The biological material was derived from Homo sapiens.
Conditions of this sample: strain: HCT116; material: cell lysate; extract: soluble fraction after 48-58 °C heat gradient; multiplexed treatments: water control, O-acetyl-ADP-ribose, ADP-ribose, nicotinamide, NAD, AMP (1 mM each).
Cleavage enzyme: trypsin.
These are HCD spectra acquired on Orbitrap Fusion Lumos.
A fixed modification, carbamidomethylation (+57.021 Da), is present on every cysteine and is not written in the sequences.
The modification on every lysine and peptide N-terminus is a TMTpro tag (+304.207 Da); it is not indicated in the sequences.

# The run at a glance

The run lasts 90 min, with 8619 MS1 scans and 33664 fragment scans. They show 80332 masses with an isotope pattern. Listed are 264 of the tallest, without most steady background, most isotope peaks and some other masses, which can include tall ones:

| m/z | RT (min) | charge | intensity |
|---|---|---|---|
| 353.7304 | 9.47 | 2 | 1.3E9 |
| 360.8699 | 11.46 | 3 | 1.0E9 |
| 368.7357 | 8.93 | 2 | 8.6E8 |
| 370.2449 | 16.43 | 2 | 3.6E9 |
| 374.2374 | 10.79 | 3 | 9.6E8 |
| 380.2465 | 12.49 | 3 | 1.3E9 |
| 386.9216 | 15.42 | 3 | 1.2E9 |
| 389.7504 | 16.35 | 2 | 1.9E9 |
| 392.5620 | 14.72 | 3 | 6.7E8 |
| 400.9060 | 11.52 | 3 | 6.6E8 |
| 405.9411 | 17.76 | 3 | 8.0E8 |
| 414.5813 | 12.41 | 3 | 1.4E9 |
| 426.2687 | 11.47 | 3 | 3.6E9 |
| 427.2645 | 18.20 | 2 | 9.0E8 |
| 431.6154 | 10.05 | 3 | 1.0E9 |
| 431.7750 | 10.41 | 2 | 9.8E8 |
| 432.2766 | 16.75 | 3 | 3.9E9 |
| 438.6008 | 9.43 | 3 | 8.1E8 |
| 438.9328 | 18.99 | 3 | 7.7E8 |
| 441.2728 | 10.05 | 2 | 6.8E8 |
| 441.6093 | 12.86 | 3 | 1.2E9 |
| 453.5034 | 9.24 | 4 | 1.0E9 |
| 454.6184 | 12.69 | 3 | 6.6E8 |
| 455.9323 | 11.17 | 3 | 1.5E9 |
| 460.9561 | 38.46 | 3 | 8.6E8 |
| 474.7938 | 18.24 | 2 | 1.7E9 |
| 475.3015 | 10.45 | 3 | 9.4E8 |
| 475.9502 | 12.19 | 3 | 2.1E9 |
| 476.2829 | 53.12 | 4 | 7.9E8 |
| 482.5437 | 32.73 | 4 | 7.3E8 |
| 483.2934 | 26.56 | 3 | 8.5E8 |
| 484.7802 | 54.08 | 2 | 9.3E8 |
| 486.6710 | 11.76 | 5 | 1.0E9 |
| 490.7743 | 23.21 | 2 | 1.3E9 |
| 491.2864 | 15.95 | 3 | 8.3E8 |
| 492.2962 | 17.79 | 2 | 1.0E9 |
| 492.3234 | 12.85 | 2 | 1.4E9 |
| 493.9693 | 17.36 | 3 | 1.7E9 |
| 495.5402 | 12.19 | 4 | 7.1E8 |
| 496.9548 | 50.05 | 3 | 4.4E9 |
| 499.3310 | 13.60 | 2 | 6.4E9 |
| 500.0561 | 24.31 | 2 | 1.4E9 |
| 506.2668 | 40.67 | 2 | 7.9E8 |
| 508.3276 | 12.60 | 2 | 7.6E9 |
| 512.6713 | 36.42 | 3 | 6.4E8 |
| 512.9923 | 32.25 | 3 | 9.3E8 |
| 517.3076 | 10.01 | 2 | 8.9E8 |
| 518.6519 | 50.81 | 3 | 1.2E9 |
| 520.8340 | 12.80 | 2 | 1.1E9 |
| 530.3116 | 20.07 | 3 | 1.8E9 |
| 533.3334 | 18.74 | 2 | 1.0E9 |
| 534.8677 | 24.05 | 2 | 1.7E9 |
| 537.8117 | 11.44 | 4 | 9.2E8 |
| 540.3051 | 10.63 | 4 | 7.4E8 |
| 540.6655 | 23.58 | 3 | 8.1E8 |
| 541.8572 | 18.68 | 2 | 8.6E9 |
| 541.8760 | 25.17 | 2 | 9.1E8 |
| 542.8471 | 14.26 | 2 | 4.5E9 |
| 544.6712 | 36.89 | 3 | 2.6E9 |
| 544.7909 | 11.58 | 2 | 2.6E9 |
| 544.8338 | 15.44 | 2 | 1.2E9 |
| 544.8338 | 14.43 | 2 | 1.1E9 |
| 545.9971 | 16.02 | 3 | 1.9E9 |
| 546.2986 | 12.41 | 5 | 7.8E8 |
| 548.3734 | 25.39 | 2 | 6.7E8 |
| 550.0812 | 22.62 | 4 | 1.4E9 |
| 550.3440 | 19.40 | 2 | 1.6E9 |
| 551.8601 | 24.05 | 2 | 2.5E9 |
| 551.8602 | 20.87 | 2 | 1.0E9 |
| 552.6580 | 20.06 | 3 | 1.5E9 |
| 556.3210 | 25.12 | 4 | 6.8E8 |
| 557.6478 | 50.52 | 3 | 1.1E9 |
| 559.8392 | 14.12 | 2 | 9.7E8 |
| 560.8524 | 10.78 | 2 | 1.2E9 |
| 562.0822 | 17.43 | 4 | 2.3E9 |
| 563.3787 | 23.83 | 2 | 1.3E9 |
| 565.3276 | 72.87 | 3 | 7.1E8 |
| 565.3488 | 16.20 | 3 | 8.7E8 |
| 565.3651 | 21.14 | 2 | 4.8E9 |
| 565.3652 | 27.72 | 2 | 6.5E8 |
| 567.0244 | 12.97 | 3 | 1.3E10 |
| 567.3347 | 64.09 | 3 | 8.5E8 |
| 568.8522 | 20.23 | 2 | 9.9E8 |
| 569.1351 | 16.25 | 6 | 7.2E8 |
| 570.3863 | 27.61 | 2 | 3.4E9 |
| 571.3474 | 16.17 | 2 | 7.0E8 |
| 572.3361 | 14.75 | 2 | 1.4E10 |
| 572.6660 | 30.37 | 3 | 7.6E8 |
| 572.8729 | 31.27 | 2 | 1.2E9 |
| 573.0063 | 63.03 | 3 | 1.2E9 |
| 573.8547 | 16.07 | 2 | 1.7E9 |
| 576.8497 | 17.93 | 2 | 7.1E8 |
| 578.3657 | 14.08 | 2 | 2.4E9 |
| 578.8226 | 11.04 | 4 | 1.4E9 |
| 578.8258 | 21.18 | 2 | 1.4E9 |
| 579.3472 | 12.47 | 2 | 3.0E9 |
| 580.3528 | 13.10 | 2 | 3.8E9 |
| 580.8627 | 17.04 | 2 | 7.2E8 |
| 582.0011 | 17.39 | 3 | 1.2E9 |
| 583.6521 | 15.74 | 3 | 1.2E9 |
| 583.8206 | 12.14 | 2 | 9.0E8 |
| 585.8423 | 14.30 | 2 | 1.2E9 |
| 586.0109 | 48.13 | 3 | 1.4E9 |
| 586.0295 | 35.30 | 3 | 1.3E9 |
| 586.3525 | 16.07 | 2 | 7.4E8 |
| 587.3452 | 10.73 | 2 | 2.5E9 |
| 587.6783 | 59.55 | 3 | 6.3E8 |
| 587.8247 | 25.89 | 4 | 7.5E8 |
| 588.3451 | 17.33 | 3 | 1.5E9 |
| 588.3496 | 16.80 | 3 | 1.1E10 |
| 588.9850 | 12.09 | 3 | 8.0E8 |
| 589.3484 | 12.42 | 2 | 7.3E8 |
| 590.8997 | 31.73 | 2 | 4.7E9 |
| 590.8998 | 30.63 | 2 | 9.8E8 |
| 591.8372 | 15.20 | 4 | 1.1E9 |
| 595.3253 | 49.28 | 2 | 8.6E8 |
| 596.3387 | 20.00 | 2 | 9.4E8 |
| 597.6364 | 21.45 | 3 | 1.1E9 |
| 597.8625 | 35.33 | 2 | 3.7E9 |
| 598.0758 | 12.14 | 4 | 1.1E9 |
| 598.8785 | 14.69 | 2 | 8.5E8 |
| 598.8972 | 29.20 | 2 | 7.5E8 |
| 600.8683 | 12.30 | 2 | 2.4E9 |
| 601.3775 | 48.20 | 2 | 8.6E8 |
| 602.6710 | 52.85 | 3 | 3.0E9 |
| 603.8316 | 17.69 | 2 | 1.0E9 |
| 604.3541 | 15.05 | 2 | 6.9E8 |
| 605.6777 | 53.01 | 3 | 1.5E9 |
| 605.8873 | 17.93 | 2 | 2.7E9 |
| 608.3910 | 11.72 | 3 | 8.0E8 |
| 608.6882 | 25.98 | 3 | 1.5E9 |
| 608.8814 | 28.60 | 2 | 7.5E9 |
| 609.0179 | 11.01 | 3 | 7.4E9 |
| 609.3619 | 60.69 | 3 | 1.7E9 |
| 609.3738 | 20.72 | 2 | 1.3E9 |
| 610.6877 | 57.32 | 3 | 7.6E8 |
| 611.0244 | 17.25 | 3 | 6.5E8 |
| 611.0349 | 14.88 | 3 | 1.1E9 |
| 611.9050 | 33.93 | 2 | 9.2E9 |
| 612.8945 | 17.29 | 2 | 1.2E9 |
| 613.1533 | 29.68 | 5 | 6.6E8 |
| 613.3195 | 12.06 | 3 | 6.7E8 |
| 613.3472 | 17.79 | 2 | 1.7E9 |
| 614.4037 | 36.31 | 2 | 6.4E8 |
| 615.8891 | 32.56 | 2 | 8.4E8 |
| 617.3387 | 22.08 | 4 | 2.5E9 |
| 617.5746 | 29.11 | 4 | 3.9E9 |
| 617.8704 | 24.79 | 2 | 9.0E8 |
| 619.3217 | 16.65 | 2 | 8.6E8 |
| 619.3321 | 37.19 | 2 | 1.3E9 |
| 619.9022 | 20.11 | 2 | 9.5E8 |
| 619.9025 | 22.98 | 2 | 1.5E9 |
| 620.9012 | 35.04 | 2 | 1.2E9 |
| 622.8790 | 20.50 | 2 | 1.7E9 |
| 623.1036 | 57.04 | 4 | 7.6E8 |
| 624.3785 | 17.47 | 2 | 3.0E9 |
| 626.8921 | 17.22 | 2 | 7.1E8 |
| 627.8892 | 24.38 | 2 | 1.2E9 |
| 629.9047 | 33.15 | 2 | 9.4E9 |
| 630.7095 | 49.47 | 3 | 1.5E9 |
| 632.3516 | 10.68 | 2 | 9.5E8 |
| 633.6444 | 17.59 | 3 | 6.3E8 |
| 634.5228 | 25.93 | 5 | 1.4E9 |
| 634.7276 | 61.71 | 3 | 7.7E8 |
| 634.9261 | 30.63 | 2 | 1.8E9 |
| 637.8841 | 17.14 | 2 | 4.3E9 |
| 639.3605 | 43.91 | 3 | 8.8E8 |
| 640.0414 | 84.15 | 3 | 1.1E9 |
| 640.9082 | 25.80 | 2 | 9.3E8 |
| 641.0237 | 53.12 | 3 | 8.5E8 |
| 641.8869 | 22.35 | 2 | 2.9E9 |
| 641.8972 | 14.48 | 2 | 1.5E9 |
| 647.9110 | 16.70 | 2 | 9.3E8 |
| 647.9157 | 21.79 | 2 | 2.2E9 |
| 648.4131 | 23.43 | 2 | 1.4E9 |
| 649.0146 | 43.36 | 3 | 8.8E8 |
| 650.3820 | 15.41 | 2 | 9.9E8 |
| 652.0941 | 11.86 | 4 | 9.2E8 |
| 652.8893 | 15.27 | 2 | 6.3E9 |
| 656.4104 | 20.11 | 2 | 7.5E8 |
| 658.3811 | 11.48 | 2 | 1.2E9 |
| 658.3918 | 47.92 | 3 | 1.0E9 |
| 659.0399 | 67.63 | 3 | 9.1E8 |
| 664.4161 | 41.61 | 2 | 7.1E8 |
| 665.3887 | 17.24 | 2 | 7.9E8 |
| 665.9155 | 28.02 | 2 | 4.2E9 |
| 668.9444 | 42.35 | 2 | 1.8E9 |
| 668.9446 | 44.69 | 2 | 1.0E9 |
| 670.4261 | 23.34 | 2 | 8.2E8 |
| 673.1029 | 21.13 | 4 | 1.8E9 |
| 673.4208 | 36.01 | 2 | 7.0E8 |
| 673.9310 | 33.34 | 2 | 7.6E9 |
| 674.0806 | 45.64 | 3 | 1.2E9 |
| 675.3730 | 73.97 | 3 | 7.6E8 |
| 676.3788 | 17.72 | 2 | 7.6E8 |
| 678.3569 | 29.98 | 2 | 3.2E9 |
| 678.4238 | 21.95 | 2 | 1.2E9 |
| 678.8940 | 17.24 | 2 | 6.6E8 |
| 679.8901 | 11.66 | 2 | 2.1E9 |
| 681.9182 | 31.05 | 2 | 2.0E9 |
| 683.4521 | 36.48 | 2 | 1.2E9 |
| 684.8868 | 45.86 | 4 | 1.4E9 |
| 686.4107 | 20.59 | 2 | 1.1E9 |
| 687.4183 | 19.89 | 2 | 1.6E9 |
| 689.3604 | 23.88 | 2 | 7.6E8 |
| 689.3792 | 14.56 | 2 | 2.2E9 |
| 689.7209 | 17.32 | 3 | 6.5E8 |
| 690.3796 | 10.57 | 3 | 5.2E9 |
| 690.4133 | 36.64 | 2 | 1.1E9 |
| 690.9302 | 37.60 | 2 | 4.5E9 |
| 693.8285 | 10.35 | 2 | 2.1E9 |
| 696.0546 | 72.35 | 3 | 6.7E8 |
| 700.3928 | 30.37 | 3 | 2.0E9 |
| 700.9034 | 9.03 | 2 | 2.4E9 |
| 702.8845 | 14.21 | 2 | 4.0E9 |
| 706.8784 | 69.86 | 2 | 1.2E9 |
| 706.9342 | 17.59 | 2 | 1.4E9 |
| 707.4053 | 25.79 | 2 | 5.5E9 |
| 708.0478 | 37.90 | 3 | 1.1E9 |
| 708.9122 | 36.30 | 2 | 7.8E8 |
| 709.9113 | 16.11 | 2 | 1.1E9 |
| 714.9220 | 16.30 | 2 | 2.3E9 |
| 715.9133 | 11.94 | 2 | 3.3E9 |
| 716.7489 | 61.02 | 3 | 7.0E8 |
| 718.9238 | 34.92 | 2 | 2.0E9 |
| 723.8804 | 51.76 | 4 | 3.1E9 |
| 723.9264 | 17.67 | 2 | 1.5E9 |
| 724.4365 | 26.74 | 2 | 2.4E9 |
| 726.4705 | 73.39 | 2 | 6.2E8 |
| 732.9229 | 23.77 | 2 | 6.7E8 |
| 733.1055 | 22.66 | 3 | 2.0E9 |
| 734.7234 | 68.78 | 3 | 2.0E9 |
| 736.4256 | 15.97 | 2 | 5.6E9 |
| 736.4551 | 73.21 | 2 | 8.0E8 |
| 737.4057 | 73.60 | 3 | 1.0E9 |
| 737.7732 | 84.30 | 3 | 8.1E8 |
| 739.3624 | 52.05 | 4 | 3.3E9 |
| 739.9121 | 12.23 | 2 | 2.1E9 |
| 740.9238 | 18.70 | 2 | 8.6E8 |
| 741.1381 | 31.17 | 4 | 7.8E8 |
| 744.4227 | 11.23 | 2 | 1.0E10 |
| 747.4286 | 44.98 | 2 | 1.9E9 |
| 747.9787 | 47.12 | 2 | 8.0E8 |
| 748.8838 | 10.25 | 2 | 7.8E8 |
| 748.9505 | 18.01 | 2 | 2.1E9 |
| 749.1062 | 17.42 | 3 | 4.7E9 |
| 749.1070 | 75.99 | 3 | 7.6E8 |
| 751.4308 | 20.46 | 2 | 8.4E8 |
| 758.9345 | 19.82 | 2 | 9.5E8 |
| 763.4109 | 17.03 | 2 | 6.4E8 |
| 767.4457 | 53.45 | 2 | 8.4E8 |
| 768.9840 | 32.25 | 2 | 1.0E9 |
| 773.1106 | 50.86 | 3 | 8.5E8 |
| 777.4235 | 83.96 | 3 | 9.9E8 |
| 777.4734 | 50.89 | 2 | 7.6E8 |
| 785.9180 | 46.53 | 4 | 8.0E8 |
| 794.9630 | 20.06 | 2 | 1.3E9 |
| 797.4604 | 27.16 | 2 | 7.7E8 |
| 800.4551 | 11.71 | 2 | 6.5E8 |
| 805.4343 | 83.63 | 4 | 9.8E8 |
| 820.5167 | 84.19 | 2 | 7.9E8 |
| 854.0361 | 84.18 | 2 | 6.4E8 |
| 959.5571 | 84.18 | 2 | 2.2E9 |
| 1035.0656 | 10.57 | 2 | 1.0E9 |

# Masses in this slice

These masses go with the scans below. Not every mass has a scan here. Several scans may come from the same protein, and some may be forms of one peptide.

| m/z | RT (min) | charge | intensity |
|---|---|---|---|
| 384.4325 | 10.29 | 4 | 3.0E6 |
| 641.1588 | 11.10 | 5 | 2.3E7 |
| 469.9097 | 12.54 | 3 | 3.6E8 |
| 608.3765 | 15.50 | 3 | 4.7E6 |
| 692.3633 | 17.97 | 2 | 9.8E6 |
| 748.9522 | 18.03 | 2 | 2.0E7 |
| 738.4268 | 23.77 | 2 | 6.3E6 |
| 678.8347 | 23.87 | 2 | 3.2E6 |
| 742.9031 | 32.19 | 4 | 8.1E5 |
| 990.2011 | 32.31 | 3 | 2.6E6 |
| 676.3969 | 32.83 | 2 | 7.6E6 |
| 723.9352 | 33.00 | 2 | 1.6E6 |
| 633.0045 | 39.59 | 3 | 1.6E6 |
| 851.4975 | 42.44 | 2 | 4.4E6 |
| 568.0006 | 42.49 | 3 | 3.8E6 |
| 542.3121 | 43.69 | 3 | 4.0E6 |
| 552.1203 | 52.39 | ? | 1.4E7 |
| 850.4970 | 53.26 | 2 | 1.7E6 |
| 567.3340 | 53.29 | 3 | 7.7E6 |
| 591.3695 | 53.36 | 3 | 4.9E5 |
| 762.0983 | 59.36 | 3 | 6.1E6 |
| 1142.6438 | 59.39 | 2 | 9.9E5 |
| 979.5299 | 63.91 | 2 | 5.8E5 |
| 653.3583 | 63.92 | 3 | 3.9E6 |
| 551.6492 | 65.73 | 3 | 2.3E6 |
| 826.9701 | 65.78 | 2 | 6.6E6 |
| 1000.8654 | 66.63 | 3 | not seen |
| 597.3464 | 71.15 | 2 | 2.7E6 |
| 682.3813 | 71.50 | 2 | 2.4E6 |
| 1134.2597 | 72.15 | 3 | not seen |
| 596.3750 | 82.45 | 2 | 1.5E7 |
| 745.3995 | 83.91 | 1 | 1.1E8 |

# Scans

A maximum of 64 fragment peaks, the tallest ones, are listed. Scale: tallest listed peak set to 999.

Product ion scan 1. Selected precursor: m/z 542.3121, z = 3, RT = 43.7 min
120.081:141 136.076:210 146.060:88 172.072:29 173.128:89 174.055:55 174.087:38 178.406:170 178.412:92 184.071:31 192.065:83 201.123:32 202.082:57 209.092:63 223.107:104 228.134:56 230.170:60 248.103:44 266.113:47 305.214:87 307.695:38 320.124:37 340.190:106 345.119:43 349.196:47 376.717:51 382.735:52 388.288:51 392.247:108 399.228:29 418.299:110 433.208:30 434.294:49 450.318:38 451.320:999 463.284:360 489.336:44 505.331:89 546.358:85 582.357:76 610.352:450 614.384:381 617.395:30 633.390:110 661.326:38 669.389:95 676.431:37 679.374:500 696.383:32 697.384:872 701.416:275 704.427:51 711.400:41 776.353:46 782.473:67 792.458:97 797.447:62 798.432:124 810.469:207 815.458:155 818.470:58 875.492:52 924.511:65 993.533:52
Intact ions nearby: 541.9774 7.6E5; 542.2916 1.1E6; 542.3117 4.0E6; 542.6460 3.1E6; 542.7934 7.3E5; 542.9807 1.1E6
Matches:
1) SAFSLNSYK 0.99
From: Fucose-1-phosphate guanylyltransferase (FPGT, O14772)
What each peak is: 120.081 is immonium F, 136.076 is immonium Y, 173.128 is internal-SL-CO, 174.087 is internal-NS-CO, 184.071 is internal-NS-H2O, 201.123 is internal-SL, 202.082 is internal-NS, 228.134 is internal-LN, 305.214 is intact tag, 307.695 is y2++, 392.247 is b1+, 399.228 is y4-H2O++, 434.294 is y1-NH3+, 451.320 is y1+, 463.284 is b2+, 582.357 is a3+, 610.352 is b3+, 614.384 is y2+, 669.389 is a4+, 679.374 is b4-H2O+, 697.384 is b4+, 701.416 is y3+, 782.473 is a5+, 792.458 is b5-H2O+, 797.447 is y4-H2O+, 798.432 is y4-NH3+, 810.469 is b5+, 815.458 is y4+, 924.511 is b6+, 993.533 is b7-H2O+

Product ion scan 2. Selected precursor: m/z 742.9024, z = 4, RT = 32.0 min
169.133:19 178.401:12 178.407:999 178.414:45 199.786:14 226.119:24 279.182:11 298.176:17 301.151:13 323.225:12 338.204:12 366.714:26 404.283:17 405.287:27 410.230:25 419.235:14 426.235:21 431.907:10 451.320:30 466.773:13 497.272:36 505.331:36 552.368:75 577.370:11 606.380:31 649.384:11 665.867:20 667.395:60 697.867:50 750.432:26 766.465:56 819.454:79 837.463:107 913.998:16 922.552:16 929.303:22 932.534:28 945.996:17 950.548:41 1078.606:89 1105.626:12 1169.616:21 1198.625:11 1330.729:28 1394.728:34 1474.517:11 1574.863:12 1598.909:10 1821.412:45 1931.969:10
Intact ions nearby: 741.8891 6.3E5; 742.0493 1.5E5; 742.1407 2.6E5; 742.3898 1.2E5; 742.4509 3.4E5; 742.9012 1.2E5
Matches:
1) TVTSGSIQPVTQAPQAGQM(+15.99)VDTK 0.98
From: Rab11 family-interacting protein 5 (RAB11FIP5, Q9BXF6)
What each peak is: 298.176 is internal-PVT, 301.151 is internal-TQA, 426.235 is internal-SIQP, 451.320 is y1+, 497.272 is internal-PVTQA, 505.331 is b2+, 552.368 is y2+, 606.380 is b3+, 649.384 is y3-H2O+, 665.867 is y10-CH4SO++, 667.395 is y3+, 697.867 is y10++, 750.432 is b5+, 766.465 is y4+, 819.454 is b6-H2O+, 837.463 is b6+, 913.998 is y15-CH4SO++, 922.552 is a7+, 932.534 is b7-H2O+, 945.996 is y15++, 950.548 is b7+, 1078.606 is b8+, 1169.616 is y8+, 1330.729 is y10-CH4SO+, 1394.728 is y10+, 1574.863 is b13+

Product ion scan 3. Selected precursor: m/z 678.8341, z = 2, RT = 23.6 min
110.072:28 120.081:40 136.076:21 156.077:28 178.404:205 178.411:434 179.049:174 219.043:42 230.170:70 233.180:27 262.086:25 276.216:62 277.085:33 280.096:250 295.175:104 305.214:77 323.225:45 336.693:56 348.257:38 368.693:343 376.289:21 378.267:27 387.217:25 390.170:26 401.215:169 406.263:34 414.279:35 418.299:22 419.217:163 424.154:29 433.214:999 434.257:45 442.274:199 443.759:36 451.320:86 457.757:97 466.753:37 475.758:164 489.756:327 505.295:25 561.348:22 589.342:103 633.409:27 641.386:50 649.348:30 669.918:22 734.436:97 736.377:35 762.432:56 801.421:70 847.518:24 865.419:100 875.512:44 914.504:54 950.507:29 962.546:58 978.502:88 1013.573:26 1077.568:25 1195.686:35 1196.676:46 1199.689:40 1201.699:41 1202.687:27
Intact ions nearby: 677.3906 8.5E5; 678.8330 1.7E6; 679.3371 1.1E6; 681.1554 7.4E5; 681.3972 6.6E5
Matches:
1) HFM(+15.99)ELVTC 0.99
From: Small ribosomal subunit protein mS31 (MRPS31, Q92665)
What each peak is: 110.072 is immonium H, 120.081 is immonium F, 179.049 is y1+, 262.086 is y2-H2O+, 277.085 is internal-M(+15.99)E, 280.096 is y2+, 305.214 is intact tag, 390.170 is internal-M(+15.99)EL, 414.279 is a1+, 424.154 is internal-FM(+15.99)E, 433.214 is b4++, 442.274 is b1+, 489.756 is b5++, 561.348 is a2+, 589.342 is b2+, 736.377 is b3+, 801.421 is b4-CH4SO+, 865.419 is b4+, 914.504 is b5-CH4SO+, 950.507 is a5+, 978.502 is b5+, 1013.573 is b6-CH4SO+, 1077.568 is b6+

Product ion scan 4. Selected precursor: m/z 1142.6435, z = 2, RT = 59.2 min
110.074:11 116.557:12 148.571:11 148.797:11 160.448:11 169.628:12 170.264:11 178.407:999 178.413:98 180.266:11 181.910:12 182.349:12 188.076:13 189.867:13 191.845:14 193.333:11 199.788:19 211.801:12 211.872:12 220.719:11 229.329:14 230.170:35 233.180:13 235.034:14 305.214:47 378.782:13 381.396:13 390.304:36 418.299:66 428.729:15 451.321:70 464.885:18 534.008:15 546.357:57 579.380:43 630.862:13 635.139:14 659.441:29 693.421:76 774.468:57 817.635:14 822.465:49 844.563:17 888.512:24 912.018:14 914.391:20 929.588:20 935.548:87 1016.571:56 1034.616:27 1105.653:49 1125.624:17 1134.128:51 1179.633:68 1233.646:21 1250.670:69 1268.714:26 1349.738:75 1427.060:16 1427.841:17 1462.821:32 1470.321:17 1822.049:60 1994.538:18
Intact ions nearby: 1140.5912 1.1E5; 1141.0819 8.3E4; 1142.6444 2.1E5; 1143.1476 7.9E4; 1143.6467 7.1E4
Matches:
1) LQLDNQYAVLENQK 0.99
From: Protein CDV3 homolog (CDV3, Q9UKY7)
What each peak is: 305.214 is intact tag, 390.304 is a1+, 418.299 is b1+, 451.321 is y1+, 546.357 is b2+, 579.380 is y2+, 659.441 is b3+, 693.421 is y3+, 774.468 is b4+, 822.465 is y4+, 888.512 is b5+, 935.548 is y5+, 1016.571 is b6+, 1034.616 is y6+, 1105.653 is y7+, 1134.128 is p-NH3++, 1179.633 is b7+, 1233.646 is b8-NH3+, 1250.670 is b8+, 1268.714 is y8+, 1349.738 is b9+, 1462.821 is b10+

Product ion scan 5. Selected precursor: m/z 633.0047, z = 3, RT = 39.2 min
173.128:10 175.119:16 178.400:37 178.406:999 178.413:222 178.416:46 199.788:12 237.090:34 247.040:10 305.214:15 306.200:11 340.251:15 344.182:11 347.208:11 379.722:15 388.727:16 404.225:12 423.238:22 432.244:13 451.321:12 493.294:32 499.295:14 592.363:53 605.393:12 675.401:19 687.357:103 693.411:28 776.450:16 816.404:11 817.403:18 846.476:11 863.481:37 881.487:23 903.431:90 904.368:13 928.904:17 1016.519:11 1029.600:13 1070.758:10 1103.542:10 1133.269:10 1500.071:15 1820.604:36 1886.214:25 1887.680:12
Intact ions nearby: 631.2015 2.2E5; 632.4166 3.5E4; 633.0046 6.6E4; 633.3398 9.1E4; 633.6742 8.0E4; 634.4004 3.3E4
Matches:
1) TSVTTSISEPWTQR 0.99
From: A-kinase anchor protein 11 (AKAP11, Q9UKA4)
What each peak is: 175.119 is y1+, 305.214 is intact tag, 344.182 is y5++, 404.225 is y3+, 493.294 is b2+, 592.363 is b3+, 675.401 is b4-H2O+, 687.357 is y5+, 693.411 is b4+, 776.450 is b5-H2O+, 816.404 is y6+, 863.481 is b6-H2O+, 881.487 is b6+, 903.431 is y7+, 1016.519 is y8+, 1103.542 is y9+

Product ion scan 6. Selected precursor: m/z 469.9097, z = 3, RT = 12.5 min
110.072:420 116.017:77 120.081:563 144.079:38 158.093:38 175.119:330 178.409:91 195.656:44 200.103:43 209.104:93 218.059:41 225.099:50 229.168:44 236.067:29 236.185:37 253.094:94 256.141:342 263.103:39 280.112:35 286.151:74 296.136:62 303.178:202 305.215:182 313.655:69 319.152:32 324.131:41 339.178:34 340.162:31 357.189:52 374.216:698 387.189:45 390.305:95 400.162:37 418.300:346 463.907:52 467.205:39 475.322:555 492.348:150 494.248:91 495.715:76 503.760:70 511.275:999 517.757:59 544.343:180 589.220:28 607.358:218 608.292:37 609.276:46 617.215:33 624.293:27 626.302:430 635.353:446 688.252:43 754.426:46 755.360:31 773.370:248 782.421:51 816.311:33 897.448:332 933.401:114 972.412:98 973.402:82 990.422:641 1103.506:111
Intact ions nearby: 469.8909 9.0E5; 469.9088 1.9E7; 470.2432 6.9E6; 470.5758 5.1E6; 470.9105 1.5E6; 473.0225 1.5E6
Matches:
1) LGCFDHAQR 0.99
From: (E3-independent) E2 ubiquitin-conjugating enzyme (UBE2O, Q9C0C9)
What each peak is: 110.072 is immonium H, 120.081 is immonium F, 158.093 is y1-NH3+, 175.119 is y1+, 200.103 is internal-AQ, 209.104 is internal-HA, 218.059 is internal-GC, 225.099 is internal-DH-CO, 253.094 is internal-DH, 256.141 is y4++, 263.103 is internal-FD, 286.151 is y2-NH3+, 303.178 is y2+, 305.215 is intact tag, 313.655 is y5++, 324.131 is internal-DHA, 357.189 is y3-NH3+, 374.216 is y3+, 387.189 is y6++, 390.305 is a1+, 400.162 is internal-FDH, 418.300 is b1+, 463.907 is p-H2O+++, 467.205 is y7++, 475.322 is b2+, 494.248 is y4-NH3+, 495.715 is y8++, 511.275 is y4+, 517.757 is b6++, 607.358 is a3+, 608.292 is y5-H2O+, 609.276 is y5-NH3+, 626.302 is y5+, 635.353 is b3+, 754.426 is a4+, 755.360 is y6-H2O+, 773.370 is y6+, 782.421 is b4+, 897.448 is b5+, 933.401 is y7+, 972.412 is y8-H2O+, 973.402 is y8-NH3+, 990.422 is y8+

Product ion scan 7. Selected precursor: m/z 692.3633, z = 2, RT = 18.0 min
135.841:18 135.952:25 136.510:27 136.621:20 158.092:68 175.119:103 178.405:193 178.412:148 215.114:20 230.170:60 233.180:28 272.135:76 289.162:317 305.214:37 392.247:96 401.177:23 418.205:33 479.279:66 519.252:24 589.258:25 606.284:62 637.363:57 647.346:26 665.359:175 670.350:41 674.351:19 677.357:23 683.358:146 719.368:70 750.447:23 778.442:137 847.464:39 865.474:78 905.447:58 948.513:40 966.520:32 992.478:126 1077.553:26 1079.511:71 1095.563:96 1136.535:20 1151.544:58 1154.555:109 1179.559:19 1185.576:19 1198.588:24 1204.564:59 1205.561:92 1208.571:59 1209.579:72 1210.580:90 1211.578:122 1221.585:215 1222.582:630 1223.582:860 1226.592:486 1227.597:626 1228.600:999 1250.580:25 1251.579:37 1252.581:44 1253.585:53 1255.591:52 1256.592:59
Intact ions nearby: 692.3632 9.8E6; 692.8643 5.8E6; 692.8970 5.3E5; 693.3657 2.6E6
Matches:
1) SSWLSTEGGR 0.99
From: Rab11 family-interacting protein 5 (RAB11FIP5, Q9BXF6)
What each peak is: 158.092 is y1-NH3+, 175.119 is y1+, 215.114 is y2-NH3+, 272.135 is y3-NH3+, 289.162 is y3+, 305.214 is intact tag, 392.247 is b1+, 401.177 is y4-NH3+, 418.205 is y4+, 479.279 is b2+, 519.252 is y5+, 589.258 is y6-NH3+, 606.284 is y6+, 637.363 is a3+, 647.346 is b3-H2O+, 665.359 is b3+, 683.358 is p-H2O++, 719.368 is y7+, 750.447 is a4+, 778.442 is b4+, 847.464 is b5-H2O+, 865.474 is b5+, 905.447 is y8+, 948.513 is b6-H2O+, 966.520 is b6+, 992.478 is y9+, 1077.553 is b7-H2O+, 1095.563 is b7+

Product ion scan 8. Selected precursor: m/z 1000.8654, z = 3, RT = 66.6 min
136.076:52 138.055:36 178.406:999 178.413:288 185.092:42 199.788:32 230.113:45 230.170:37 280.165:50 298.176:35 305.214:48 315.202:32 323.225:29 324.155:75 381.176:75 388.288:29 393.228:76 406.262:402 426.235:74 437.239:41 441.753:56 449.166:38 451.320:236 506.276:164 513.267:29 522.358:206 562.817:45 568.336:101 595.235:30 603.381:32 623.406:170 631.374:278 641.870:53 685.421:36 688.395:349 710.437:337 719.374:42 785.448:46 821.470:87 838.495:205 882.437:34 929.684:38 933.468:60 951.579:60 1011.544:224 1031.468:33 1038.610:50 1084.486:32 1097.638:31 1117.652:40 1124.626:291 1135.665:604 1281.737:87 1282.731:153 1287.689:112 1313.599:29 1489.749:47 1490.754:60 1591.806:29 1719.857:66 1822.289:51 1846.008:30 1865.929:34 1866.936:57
Matches:
1) TPQGPPEIYSDTQFPSLQSTAK 0.99
From: Protein CDV3 homolog (CDV3, Q9UKY7)
What each peak is: 136.076 is immonium Y, 185.092 is internal-PS, 230.113 is internal-TQ, 280.165 is internal-PSL-H2O, 298.176 is internal-PSL, 305.214 is intact tag, 324.155 is internal-PPE, 381.176 is internal-GPPE, 406.262 is b1+, 426.235 is internal-PSLQ, 437.239 is internal-PPEI, 451.320 is y1+, 513.267 is internal-PSLQS, 522.358 is y2+, 568.336 is y8++, 603.381 is a3+, 623.406 is y3+, 631.374 is b3+, 641.870 is y9++, 688.395 is b4+, 710.437 is y4+, 785.448 is b5+, 821.470 is y5-NH3+, 838.495 is y5+, 951.579 is y6+, 1011.544 is b7+, 1038.610 is y7+, 1117.652 is y8-H2O+, 1124.626 is b8+, 1135.665 is y8+, 1282.731 is y9+, 1287.689 is b9+, 1489.749 is b11+, 1490.754 is b11+ isotope, 1865.929 is b14+, 1866.936 is b14+ isotope

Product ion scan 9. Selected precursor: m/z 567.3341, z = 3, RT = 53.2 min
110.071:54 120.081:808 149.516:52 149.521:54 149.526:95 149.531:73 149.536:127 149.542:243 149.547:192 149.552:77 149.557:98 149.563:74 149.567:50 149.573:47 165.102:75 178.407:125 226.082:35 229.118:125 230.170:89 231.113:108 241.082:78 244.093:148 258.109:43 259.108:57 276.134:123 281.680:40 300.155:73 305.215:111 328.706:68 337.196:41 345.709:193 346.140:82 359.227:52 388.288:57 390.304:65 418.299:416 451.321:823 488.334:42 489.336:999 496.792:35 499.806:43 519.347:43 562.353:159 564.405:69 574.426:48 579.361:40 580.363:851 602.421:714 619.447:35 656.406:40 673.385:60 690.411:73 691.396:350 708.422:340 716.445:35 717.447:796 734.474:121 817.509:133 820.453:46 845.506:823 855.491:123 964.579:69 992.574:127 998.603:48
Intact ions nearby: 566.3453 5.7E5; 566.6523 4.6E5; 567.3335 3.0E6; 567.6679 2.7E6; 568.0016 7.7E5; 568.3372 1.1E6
Matches:
1) LALDQFQEK 0.99
From: Ubiquitin-like modifier-activating enzyme 6 (UBA6, A0AVT1)
What each peak is: 120.081 is immonium F, 229.118 is internal-LD, 244.093 is internal-DQ, 258.109 is internal-QE, 276.134 is internal-QF, 281.680 is y2-H2O++, 300.155 is internal-ALD, 305.215 is intact tag, 345.709 is y3-H2O++, 390.304 is a1+, 418.299 is b1+, 451.321 is y1+, 489.336 is b2+, 562.353 is y2-H2O+, 574.426 is a3+, 580.363 is y2+, 602.421 is b3+, 690.411 is y3-H2O+, 691.396 is y3-NH3+, 708.422 is y3+, 717.447 is b4+, 817.509 is a5+, 845.506 is b5+, 855.491 is y4+, 964.579 is a6+, 992.574 is b6+

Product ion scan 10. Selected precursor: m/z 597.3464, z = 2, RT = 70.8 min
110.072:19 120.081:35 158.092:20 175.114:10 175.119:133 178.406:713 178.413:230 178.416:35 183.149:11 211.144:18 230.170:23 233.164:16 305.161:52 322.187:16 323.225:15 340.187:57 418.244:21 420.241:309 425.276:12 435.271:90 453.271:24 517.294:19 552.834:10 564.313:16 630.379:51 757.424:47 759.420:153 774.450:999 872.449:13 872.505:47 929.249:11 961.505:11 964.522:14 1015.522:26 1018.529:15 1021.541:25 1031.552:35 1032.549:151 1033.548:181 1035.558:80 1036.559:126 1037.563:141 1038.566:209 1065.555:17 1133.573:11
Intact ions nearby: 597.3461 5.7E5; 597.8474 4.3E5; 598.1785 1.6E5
Matches:
1) DPLELFR 0.99
From: 26S proteasome non-ATPase regulatory subunit 5 (PSMD5, Q16401)
What each peak is: 120.081 is immonium F, 158.092 is y1-NH3+, 175.119 is y1+, 183.149 is internal-PL-CO, 211.144 is internal-PL, 305.161 is y2-NH3+, 322.187 is y2+, 340.187 is internal-PLE, 418.244 is y3-NH3+, 420.241 is b1+, 435.271 is y3+, 453.271 is internal-PLEL, 517.294 is b2+, 564.313 is y4+, 630.379 is b3+, 757.424 is y6-NH3+, 759.420 is b4+, 774.450 is y6+, 872.505 is b5+

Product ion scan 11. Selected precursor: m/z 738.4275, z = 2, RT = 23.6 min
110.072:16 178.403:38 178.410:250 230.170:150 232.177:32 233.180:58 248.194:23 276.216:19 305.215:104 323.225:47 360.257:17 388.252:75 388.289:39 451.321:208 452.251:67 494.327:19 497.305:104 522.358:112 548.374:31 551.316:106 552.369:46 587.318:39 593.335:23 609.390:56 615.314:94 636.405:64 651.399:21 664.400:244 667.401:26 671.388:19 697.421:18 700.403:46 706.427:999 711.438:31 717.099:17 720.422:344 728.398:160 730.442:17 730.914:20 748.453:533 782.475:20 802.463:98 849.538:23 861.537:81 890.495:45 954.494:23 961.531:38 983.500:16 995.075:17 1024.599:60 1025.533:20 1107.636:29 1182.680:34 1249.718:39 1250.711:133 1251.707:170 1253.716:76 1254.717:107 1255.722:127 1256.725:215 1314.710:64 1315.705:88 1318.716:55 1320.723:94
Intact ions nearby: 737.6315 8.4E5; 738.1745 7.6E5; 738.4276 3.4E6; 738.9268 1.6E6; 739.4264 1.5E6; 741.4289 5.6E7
Matches:
1) M(+15.99)YLPEAK 0.99
From: Cleavage and polyadenylation specificity factor subunit 1 (CPSF1, Q10570)
What each peak is: 305.215 is intact tag, 451.321 is y1+, 452.251 is b1+, 522.358 is y2+, 551.316 is b2-CH4SO+, 587.318 is a2+, 615.314 is b2+, 651.399 is y3+, 664.400 is b3-CH4SO+, 700.403 is a3+, 706.427 is p-CH4SO++, 728.398 is b3+, 730.442 is y4-H2O+, 748.453 is y4+, 861.537 is y5+, 890.495 is b5-CH4SO+, 954.494 is b5+, 961.531 is b6-CH4SO+, 1024.599 is y6+, 1025.533 is b6+

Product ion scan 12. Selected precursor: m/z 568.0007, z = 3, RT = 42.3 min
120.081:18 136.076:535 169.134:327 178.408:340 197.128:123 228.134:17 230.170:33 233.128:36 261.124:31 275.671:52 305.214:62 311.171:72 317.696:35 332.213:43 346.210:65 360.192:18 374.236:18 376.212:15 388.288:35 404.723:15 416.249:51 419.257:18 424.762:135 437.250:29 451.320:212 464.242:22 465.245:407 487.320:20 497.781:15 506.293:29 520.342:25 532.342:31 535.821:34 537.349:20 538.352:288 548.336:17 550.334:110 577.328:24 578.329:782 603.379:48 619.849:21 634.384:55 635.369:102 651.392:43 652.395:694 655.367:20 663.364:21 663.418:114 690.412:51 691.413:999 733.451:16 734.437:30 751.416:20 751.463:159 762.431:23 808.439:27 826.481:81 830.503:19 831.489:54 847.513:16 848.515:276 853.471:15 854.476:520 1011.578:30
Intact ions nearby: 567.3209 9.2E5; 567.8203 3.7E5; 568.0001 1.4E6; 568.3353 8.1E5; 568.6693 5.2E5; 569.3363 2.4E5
Matches:
1) CIIYPVNSK 0.99
From: (E3-independent) E2 ubiquitin-conjugating enzyme (UBE2O, Q9C0C9)
What each peak is: 136.076 is immonium Y, 169.134 is internal-PV-CO, 197.128 is internal-PV, 233.128 is internal-YP-CO, 261.124 is internal-YP, 305.214 is intact tag, 311.171 is internal-PVN, 317.696 is y3-H2O++, 360.192 is internal-YPV, 416.249 is y5-NH3++, 424.762 is y5++, 437.250 is a1+, 451.320 is y1+, 465.245 is b1+, 497.781 is y6-NH3++, 506.293 is y6++, 520.342 is y2-H2O+, 538.352 is y2+, 550.334 is a2+, 578.329 is b2+, 634.384 is y3-H2O+, 635.369 is y3-NH3+, 652.395 is y3+, 663.418 is a3+, 691.413 is b3+, 733.451 is y4-H2O+, 734.437 is y4-NH3+, 751.463 is y4+, 826.481 is a4+, 830.503 is y5-H2O+, 831.489 is y5-NH3+, 848.515 is y5+, 854.476 is b4+, 1011.578 is y6+

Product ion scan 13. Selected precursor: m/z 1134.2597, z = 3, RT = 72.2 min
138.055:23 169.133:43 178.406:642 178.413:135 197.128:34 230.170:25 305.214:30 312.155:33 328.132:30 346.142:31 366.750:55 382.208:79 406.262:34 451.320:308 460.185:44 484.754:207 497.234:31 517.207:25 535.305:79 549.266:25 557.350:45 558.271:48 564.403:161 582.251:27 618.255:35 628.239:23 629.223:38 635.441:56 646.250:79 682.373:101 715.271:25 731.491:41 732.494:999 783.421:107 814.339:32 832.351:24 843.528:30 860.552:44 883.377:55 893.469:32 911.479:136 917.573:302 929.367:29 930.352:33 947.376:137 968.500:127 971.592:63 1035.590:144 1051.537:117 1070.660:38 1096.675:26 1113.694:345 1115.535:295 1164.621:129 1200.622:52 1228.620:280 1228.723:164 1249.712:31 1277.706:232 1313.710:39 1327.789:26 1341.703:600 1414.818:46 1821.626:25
Matches:
1) TEFTQGM(+15.99)ILPTM(+15.99)NGESVDPVGQPALK 0.99
From: Activator of 90 kDa heat shock protein ATPase homolog 1 (AHSA1, O95433)
What each peak is: 169.133 is internal-PV-CO, 197.128 is internal-PV, 305.214 is intact tag, 312.155 is internal-VDP, 328.132 is internal-PTM(+15.99)-H2O, 346.142 is internal-PTM(+15.99), 366.750 is y4++, 382.208 is internal-PVGQ, 406.262 is b1+, 451.320 is y1+, 460.185 is internal-PTM(+15.99)N, 517.207 is internal-PTM(+15.99)NG, 535.305 is b2+, 557.350 is y8++, 564.403 is y2+, 635.441 is y3+, 646.250 is internal-PTM(+15.99)NGE, 682.373 is b3+, 732.494 is y4+, 783.421 is b4+, 843.528 is y5-NH3+, 860.552 is y5+, 893.469 is b5-H2O+, 911.479 is b5+, 917.573 is y6+, 968.500 is b6+, 1051.537 is b7-CH4SO+, 1096.675 is y8-NH3+, 1113.694 is y8+, 1115.535 is b7+, 1164.621 is b8-CH4SO+, 1200.622 is a8+, 1228.620 is b8+, 1228.723 is y9+, 1277.706 is b9-CH4SO+, 1313.710 is a9+, 1327.789 is y10+, 1341.703 is b9+, 1414.818 is y11+

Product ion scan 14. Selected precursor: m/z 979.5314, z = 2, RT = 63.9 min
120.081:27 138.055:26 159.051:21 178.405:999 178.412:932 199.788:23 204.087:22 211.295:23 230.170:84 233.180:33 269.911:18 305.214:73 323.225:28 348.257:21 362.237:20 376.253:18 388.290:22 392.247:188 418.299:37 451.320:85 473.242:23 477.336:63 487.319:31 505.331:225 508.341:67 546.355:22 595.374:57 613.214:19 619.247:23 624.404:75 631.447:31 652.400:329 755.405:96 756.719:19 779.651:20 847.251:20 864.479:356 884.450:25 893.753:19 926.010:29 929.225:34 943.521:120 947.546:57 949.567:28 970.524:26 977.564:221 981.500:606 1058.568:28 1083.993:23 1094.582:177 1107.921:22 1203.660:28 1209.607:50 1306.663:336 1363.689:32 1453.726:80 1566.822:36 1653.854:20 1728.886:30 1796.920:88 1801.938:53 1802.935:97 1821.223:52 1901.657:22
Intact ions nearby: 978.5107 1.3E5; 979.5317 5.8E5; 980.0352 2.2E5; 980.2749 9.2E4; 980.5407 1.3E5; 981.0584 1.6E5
Matches:
1) SIFPDIPECSGK 0.99
From: Fucose-1-phosphate guanylyltransferase (FPGT, O14772)
What each peak is: 120.081 is immonium F, 305.214 is intact tag, 392.247 is b1+, 451.320 is y1+, 473.242 is internal-IFPD, 477.336 is a2+, 487.319 is b2-H2O+, 505.331 is b2+, 508.341 is y2+, 595.374 is y3+, 624.404 is a3+, 652.400 is b3+, 755.405 is y4+, 864.479 is b5+, 884.450 is y5+, 949.567 is a6+, 970.524 is p-H2O++, 977.564 is b6+, 981.500 is y6+, 1094.582 is y7+, 1203.660 is b8+, 1209.607 is y8+, 1306.663 is y9+, 1363.689 is b9+, 1453.726 is y10+, 1566.822 is y11+

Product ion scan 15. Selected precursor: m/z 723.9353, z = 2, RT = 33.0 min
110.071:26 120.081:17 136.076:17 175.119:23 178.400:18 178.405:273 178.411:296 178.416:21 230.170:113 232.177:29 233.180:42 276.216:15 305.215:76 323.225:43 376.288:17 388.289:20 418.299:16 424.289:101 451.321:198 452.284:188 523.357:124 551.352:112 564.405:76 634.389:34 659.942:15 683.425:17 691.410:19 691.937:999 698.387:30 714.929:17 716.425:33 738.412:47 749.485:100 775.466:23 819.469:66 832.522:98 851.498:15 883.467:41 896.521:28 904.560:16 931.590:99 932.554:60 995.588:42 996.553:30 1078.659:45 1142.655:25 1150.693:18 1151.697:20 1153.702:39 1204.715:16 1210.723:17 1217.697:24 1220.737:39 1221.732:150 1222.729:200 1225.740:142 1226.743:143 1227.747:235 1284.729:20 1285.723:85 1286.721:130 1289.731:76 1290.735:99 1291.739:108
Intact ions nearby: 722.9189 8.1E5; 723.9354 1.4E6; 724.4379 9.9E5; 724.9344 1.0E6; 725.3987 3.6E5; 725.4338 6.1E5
Matches:
1) FVM(+15.99)GQLK 0.99
From: Fatty acid desaturase 3 (FADS3, Q9Y5Q0)
What each peak is: 120.081 is immonium F, 305.215 is intact tag, 424.289 is a1+, 451.321 is y1+, 452.284 is b1+, 523.357 is a2+, 551.352 is b2+, 564.405 is y2+, 634.389 is b3-CH4SO+, 691.410 is b4-CH4SO+, 691.937 is p-CH4SO++, 698.387 is b3+, 714.929 is p-H2O++, 749.485 is y4+, 819.469 is b5-CH4SO+, 832.522 is y5-CH4SO+, 883.467 is b5+, 896.521 is y5+, 931.590 is y6-CH4SO+, 932.554 is b6-CH4SO+, 995.588 is y6+, 996.553 is b6+

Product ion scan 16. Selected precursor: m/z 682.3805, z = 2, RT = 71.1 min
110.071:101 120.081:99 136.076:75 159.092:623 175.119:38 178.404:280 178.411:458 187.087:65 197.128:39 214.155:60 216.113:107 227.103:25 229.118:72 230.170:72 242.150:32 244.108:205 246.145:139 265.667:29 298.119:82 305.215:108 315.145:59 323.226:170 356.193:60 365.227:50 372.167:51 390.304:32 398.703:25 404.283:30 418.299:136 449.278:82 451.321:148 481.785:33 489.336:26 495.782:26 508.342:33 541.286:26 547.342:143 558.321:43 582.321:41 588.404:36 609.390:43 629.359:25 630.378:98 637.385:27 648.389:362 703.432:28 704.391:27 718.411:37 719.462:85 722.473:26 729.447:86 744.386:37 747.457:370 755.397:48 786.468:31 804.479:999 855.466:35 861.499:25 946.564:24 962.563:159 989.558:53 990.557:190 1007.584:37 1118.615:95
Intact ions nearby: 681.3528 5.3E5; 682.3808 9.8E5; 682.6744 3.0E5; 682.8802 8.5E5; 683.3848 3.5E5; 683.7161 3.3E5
Matches:
1) LETVGWQLN 0.99
From: COMM domain-containing protein 10 (COMMD10, Q9Y6G5)
What each peak is: 159.092 is immonium W, 214.155 is internal-QL-CO, 216.113 is internal-GW-CO, 229.118 is y2-NH3+, 242.150 is internal-QL, 244.108 is internal-GW, 246.145 is y2+, 305.215 is intact tag, 315.145 is internal-WQ, 356.193 is y3-H2O+, 372.167 is internal-GWQ, 390.304 is a1+, 418.299 is b1+, 547.342 is b2+, 630.378 is b3-H2O+, 648.389 is b3+, 719.462 is a4+, 729.447 is b4-H2O+, 747.457 is b4+, 786.468 is b5-H2O+, 804.479 is b5+, 962.563 is a6+, 990.557 is b6+, 1118.615 is b7+

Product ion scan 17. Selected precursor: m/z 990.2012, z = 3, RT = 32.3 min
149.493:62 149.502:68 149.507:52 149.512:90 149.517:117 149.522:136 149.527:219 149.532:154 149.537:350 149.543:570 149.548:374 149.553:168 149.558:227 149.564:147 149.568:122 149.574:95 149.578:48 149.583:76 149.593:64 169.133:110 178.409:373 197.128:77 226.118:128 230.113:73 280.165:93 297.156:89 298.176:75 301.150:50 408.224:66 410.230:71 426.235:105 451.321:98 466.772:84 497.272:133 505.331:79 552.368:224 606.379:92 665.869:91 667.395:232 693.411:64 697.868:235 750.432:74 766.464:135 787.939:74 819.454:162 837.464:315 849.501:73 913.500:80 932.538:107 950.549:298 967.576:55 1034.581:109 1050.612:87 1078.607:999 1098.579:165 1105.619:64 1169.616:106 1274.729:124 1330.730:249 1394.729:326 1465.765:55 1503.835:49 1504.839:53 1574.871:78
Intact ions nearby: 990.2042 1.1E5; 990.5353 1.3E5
The same neutral mass as scan 2, in a different charge state and at about the same time. Shared peaks include scan 2's b13+, y1+, y2+, y3+, y4+, y8+, y10+ and y10++.
Matches:
1) TVTSGSIQPVTQAPQAGQM(+15.99)VDTK 0.99
From: Rab11 family-interacting protein 5 (RAB11FIP5, Q9BXF6)
What each peak is: 169.133 is internal-PV-CO, 197.128 is internal-PV, 226.118 is internal-QP, 230.113 is internal-TQ, 280.165 is internal-PVT-H2O, 297.156 is internal-QAP, 298.176 is internal-PVT, 301.150 is internal-TQA, 426.235 is internal-SIQP, 451.321 is y1+, 497.272 is internal-PVTQA, 505.331 is b2+, 552.368 is y2+, 606.379 is b3+, 665.869 is y10-CH4SO++, 667.395 is y3+, 693.411 is b4+, 697.868 is y10++, 750.432 is b5+, 766.464 is y4+, 819.454 is b6-H2O+, 837.464 is b6+, 849.501 is y5-CH4SO+, 913.500 is y5+, 932.538 is b7-H2O+, 950.549 is b7+, 1034.581 is y7-CH4SO+, 1050.612 is a8+, 1078.607 is b8+, 1098.579 is y7+, 1105.619 is y8-CH4SO+, 1169.616 is y8+, 1274.729 is b10+, 1330.730 is y10-CH4SO+, 1394.729 is y10+, 1465.765 is y11+, 1503.835 is b12+, 1504.839 is b12+ isotope, 1574.871 is b13+

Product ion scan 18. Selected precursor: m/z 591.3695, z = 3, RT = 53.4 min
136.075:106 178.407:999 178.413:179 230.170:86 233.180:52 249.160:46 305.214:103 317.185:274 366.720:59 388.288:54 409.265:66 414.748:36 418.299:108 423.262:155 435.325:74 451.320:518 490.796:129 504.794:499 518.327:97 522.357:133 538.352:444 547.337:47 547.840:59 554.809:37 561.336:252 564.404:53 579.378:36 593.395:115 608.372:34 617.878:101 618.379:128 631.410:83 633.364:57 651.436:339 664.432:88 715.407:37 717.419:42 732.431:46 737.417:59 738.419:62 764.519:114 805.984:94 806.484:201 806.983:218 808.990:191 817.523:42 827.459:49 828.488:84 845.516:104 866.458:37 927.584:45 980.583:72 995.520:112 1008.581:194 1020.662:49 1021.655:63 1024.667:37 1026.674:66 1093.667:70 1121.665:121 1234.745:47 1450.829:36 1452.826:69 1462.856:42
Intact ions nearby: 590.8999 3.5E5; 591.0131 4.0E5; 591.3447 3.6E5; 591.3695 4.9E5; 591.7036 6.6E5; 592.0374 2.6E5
Matches:
1) RGDVIYILSK 0.99
From: Src kinase-associated phosphoprotein 2 (SKAP2, O75563)
What each peak is: 136.075 is immonium Y, 305.214 is intact tag, 317.185 is b3++, 366.720 is b4++, 414.748 is b5-NH3++, 423.262 is b5++, 451.320 is y1+, 504.794 is b6++, 538.352 is y2+, 561.336 is b7++, 617.878 is b8++, 618.379 is b8++ isotope, 633.364 is b3+, 651.436 is y3+, 715.407 is b4-NH3+, 732.431 is b4+, 764.519 is y4+, 817.523 is a5+, 828.488 is b5-NH3+, 845.516 is b5+, 927.584 is y5+, 980.583 is a6+, 1008.581 is b6+, 1093.667 is a7+, 1121.665 is b7+, 1234.745 is b8+

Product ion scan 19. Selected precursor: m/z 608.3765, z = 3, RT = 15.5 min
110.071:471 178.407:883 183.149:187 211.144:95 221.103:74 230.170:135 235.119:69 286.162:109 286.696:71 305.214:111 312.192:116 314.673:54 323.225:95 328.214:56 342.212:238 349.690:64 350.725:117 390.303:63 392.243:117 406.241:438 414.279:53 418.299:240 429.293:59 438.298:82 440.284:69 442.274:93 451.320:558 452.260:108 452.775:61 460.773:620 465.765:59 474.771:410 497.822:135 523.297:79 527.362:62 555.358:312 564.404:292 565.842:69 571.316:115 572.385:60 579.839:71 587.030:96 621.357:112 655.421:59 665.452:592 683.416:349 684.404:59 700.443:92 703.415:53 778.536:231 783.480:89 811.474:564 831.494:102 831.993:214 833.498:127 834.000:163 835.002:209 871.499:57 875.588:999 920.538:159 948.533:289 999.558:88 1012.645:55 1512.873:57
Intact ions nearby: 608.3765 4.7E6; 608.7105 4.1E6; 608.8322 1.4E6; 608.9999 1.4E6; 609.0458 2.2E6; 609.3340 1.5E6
Matches:
1) LHQQHPLTLK 0.99
From: Protein kinase C zeta type (PRKCZ, Q05513)
What each peak is: 110.071 is immonium H, 183.149 is internal-PL-CO, 211.144 is internal-PL, 235.119 is internal-HP, 305.214 is intact tag, 312.192 is internal-PLT, 342.212 is b3++, 390.303 is a1+, 406.241 is b4++, 418.299 is b1+, 429.293 is y5-H2O++, 438.298 is y5++, 451.320 is y1+, 465.765 is b5-H2O++, 474.771 is b5++, 497.822 is y6-H2O++, 523.297 is b6++, 527.362 is a2+, 555.358 is b2+, 564.404 is y2+, 579.839 is b7++, 621.357 is b8-H2O++, 655.421 is a3+, 665.452 is y3+, 683.416 is b3+, 703.415 is y9++, 778.536 is y4+, 783.480 is a4+, 811.474 is b4+, 875.588 is y5+, 920.538 is a5+, 948.533 is b5+, 1012.645 is y6+

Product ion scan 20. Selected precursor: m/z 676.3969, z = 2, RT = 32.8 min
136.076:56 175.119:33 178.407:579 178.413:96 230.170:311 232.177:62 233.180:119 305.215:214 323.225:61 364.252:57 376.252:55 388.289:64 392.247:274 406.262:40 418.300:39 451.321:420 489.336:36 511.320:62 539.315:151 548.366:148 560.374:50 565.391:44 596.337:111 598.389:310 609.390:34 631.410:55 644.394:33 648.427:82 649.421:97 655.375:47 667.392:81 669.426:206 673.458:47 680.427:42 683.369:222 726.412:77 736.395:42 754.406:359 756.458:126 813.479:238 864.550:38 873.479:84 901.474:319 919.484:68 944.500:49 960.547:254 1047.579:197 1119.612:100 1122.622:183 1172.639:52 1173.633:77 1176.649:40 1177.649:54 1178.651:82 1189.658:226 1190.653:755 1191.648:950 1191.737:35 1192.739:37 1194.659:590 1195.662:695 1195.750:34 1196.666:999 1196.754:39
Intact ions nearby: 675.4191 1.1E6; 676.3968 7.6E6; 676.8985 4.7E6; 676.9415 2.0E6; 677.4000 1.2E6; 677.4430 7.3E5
Matches:
1) SFGSAFK 0.99
From: A-kinase anchor protein 11 (AKAP11, Q9UKA4)
What each peak is: 305.215 is intact tag, 364.252 is a1+, 392.247 is b1+, 451.321 is y1+, 511.320 is a2+, 539.315 is b2+, 596.337 is b3+, 598.389 is y2+, 655.375 is a4+, 667.392 is p-H2O++, 669.426 is y3+, 683.369 is b4+, 726.412 is a5+, 736.395 is b5-H2O+, 754.406 is b5+, 756.458 is y4+, 813.479 is y5+, 873.479 is a6+, 901.474 is b6+, 960.547 is y6+

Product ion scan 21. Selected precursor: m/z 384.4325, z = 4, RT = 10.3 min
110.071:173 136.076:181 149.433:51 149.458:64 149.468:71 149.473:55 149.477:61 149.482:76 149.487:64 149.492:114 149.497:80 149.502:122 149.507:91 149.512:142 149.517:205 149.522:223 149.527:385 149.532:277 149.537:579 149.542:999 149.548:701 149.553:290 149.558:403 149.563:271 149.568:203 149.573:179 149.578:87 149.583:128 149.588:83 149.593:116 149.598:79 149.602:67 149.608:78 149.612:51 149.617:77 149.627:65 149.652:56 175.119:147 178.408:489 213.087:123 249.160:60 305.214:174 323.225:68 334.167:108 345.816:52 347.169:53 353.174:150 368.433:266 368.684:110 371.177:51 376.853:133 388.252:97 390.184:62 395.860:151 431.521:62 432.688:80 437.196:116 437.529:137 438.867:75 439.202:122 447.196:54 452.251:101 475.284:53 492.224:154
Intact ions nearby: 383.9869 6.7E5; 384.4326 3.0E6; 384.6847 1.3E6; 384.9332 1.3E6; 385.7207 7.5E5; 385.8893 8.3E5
Matches: no confident match

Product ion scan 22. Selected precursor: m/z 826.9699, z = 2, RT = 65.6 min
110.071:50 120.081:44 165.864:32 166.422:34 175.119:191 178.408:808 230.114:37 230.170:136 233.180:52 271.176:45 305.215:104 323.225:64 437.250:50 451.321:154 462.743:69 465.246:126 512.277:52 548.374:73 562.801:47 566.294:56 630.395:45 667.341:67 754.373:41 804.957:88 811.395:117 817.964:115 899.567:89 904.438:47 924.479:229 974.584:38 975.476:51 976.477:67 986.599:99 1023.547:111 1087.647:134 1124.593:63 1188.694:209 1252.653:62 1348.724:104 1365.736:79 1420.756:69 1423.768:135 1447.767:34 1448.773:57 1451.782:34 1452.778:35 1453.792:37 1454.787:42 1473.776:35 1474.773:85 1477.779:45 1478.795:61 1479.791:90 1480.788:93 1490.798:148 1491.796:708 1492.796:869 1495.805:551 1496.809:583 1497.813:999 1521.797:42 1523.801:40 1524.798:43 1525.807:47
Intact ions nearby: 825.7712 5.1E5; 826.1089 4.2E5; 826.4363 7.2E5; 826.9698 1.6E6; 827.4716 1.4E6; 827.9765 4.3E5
Matches:
1) CTTSGLVTQLLR 0.99
From: 26S proteasome non-ATPase regulatory subunit 5 (PSMD5, Q16401)
What each peak is: 175.119 is y1+, 271.176 is y2-NH3+, 305.215 is intact tag, 437.250 is a1+, 465.246 is b1+, 566.294 is b2+, 630.395 is y5+, 667.341 is b3+, 754.373 is b4+, 811.395 is b5+, 817.964 is p-H2O++, 899.567 is y8+, 924.479 is b6+, 986.599 is y9+, 1023.547 is b7+, 1087.647 is y10+, 1124.593 is b8+, 1188.694 is y11+, 1252.653 is b9+, 1365.736 is b10+

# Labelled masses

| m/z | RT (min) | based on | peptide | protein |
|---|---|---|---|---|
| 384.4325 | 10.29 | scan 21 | unlabelled | - |
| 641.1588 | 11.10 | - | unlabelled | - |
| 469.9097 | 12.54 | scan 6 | LGCFDHAQR | UBE2O |
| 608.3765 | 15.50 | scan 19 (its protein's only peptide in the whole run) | LHQQHPLTLK | PRKCZ (rests on one peptide) |
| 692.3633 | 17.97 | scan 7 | SSWLSTEGGR | RAB11FIP5 |
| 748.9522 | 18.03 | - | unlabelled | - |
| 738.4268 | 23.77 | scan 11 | M(+15.99)YLPEAK | CPSF1 |
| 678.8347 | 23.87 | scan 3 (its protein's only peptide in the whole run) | HFM(+15.99)ELVTC | MRPS31 (rests on one peptide) |
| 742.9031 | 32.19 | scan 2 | TVTSGSIQPVTQAPQAGQM(+15.99)VDTK | RAB11FIP5 |
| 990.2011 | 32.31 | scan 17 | TVTSGSIQPVTQAPQAGQM(+15.99)VDTK | RAB11FIP5 |
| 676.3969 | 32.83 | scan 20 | SFGSAFK | AKAP11 |
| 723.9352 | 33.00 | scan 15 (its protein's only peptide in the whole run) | FVM(+15.99)GQLK | FADS3 (rests on one peptide) |
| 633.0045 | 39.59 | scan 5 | TSVTTSISEPWTQR | AKAP11 |
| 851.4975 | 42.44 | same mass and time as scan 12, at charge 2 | CIIYPVNSK | UBE2O |
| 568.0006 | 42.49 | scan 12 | CIIYPVNSK | UBE2O |
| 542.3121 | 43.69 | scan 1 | SAFSLNSYK | FPGT |
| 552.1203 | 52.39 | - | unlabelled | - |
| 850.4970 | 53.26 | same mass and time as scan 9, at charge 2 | LALDQFQEK | UBA6 |
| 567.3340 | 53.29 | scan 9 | LALDQFQEK | UBA6 |
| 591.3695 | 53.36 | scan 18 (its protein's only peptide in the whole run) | RGDVIYILSK | SKAP2 (rests on one peptide) |
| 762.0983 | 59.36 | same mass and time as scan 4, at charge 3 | LQLDNQYAVLENQK | CDV3 |
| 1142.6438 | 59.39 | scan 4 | LQLDNQYAVLENQK | CDV3 |
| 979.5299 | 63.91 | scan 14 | SIFPDIPECSGK | FPGT |
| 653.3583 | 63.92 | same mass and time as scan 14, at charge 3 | SIFPDIPECSGK | FPGT |
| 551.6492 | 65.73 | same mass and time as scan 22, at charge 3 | CTTSGLVTQLLR | PSMD5 |
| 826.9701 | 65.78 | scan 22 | CTTSGLVTQLLR | PSMD5 |
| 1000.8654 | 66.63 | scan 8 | TPQGPPEIYSDTQFPSLQSTAK | CDV3 |
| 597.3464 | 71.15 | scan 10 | DPLELFR | PSMD5 |
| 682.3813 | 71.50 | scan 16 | LETVGWQLN | COMMD10 |
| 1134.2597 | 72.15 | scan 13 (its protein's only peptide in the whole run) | TEFTQGM(+15.99)ILPTM(+15.99)NGESVDPVGQPALK | AHSA1 (rests on one peptide) |
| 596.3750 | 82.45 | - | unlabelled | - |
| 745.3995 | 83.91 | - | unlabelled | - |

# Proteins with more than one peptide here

- Scans 1 and 14: 2 peptides of Fucose-1-phosphate guanylyltransferase (FPGT, O14772). These scans cover residues 400-411 and 565-573 of its 607 residues.
- Scans 2, 7 and 17: 2 peptides of Rab11 family-interacting protein 5 (RAB11FIP5, Q9BXF6). These scans cover residues 282-291 and 561-583 of its 653 residues.
- Scans 4 and 8: 2 peptides of Protein CDV3 homolog (CDV3, Q9UKY7). These scans cover residues 182-203 and 238-251 of its 258 residues.
- Scans 5 and 20: 2 peptides of A-kinase anchor protein 11 (AKAP11, Q9UKA4). These scans cover residues 266-279 and 561-567 of its 1901 residues.
- Scans 6 and 12: 2 peptides of (E3-independent) E2 ubiquitin-conjugating enzyme (UBE2O, Q9C0C9). These scans cover residues 182-190 and 339-347 of its 1292 residues.
- Scans 10 and 22: 2 peptides of 26S proteasome non-ATPase regulatory subunit 5 (PSMD5, Q16401). These scans cover residues 203-214 and 394-400 of its 504 residues.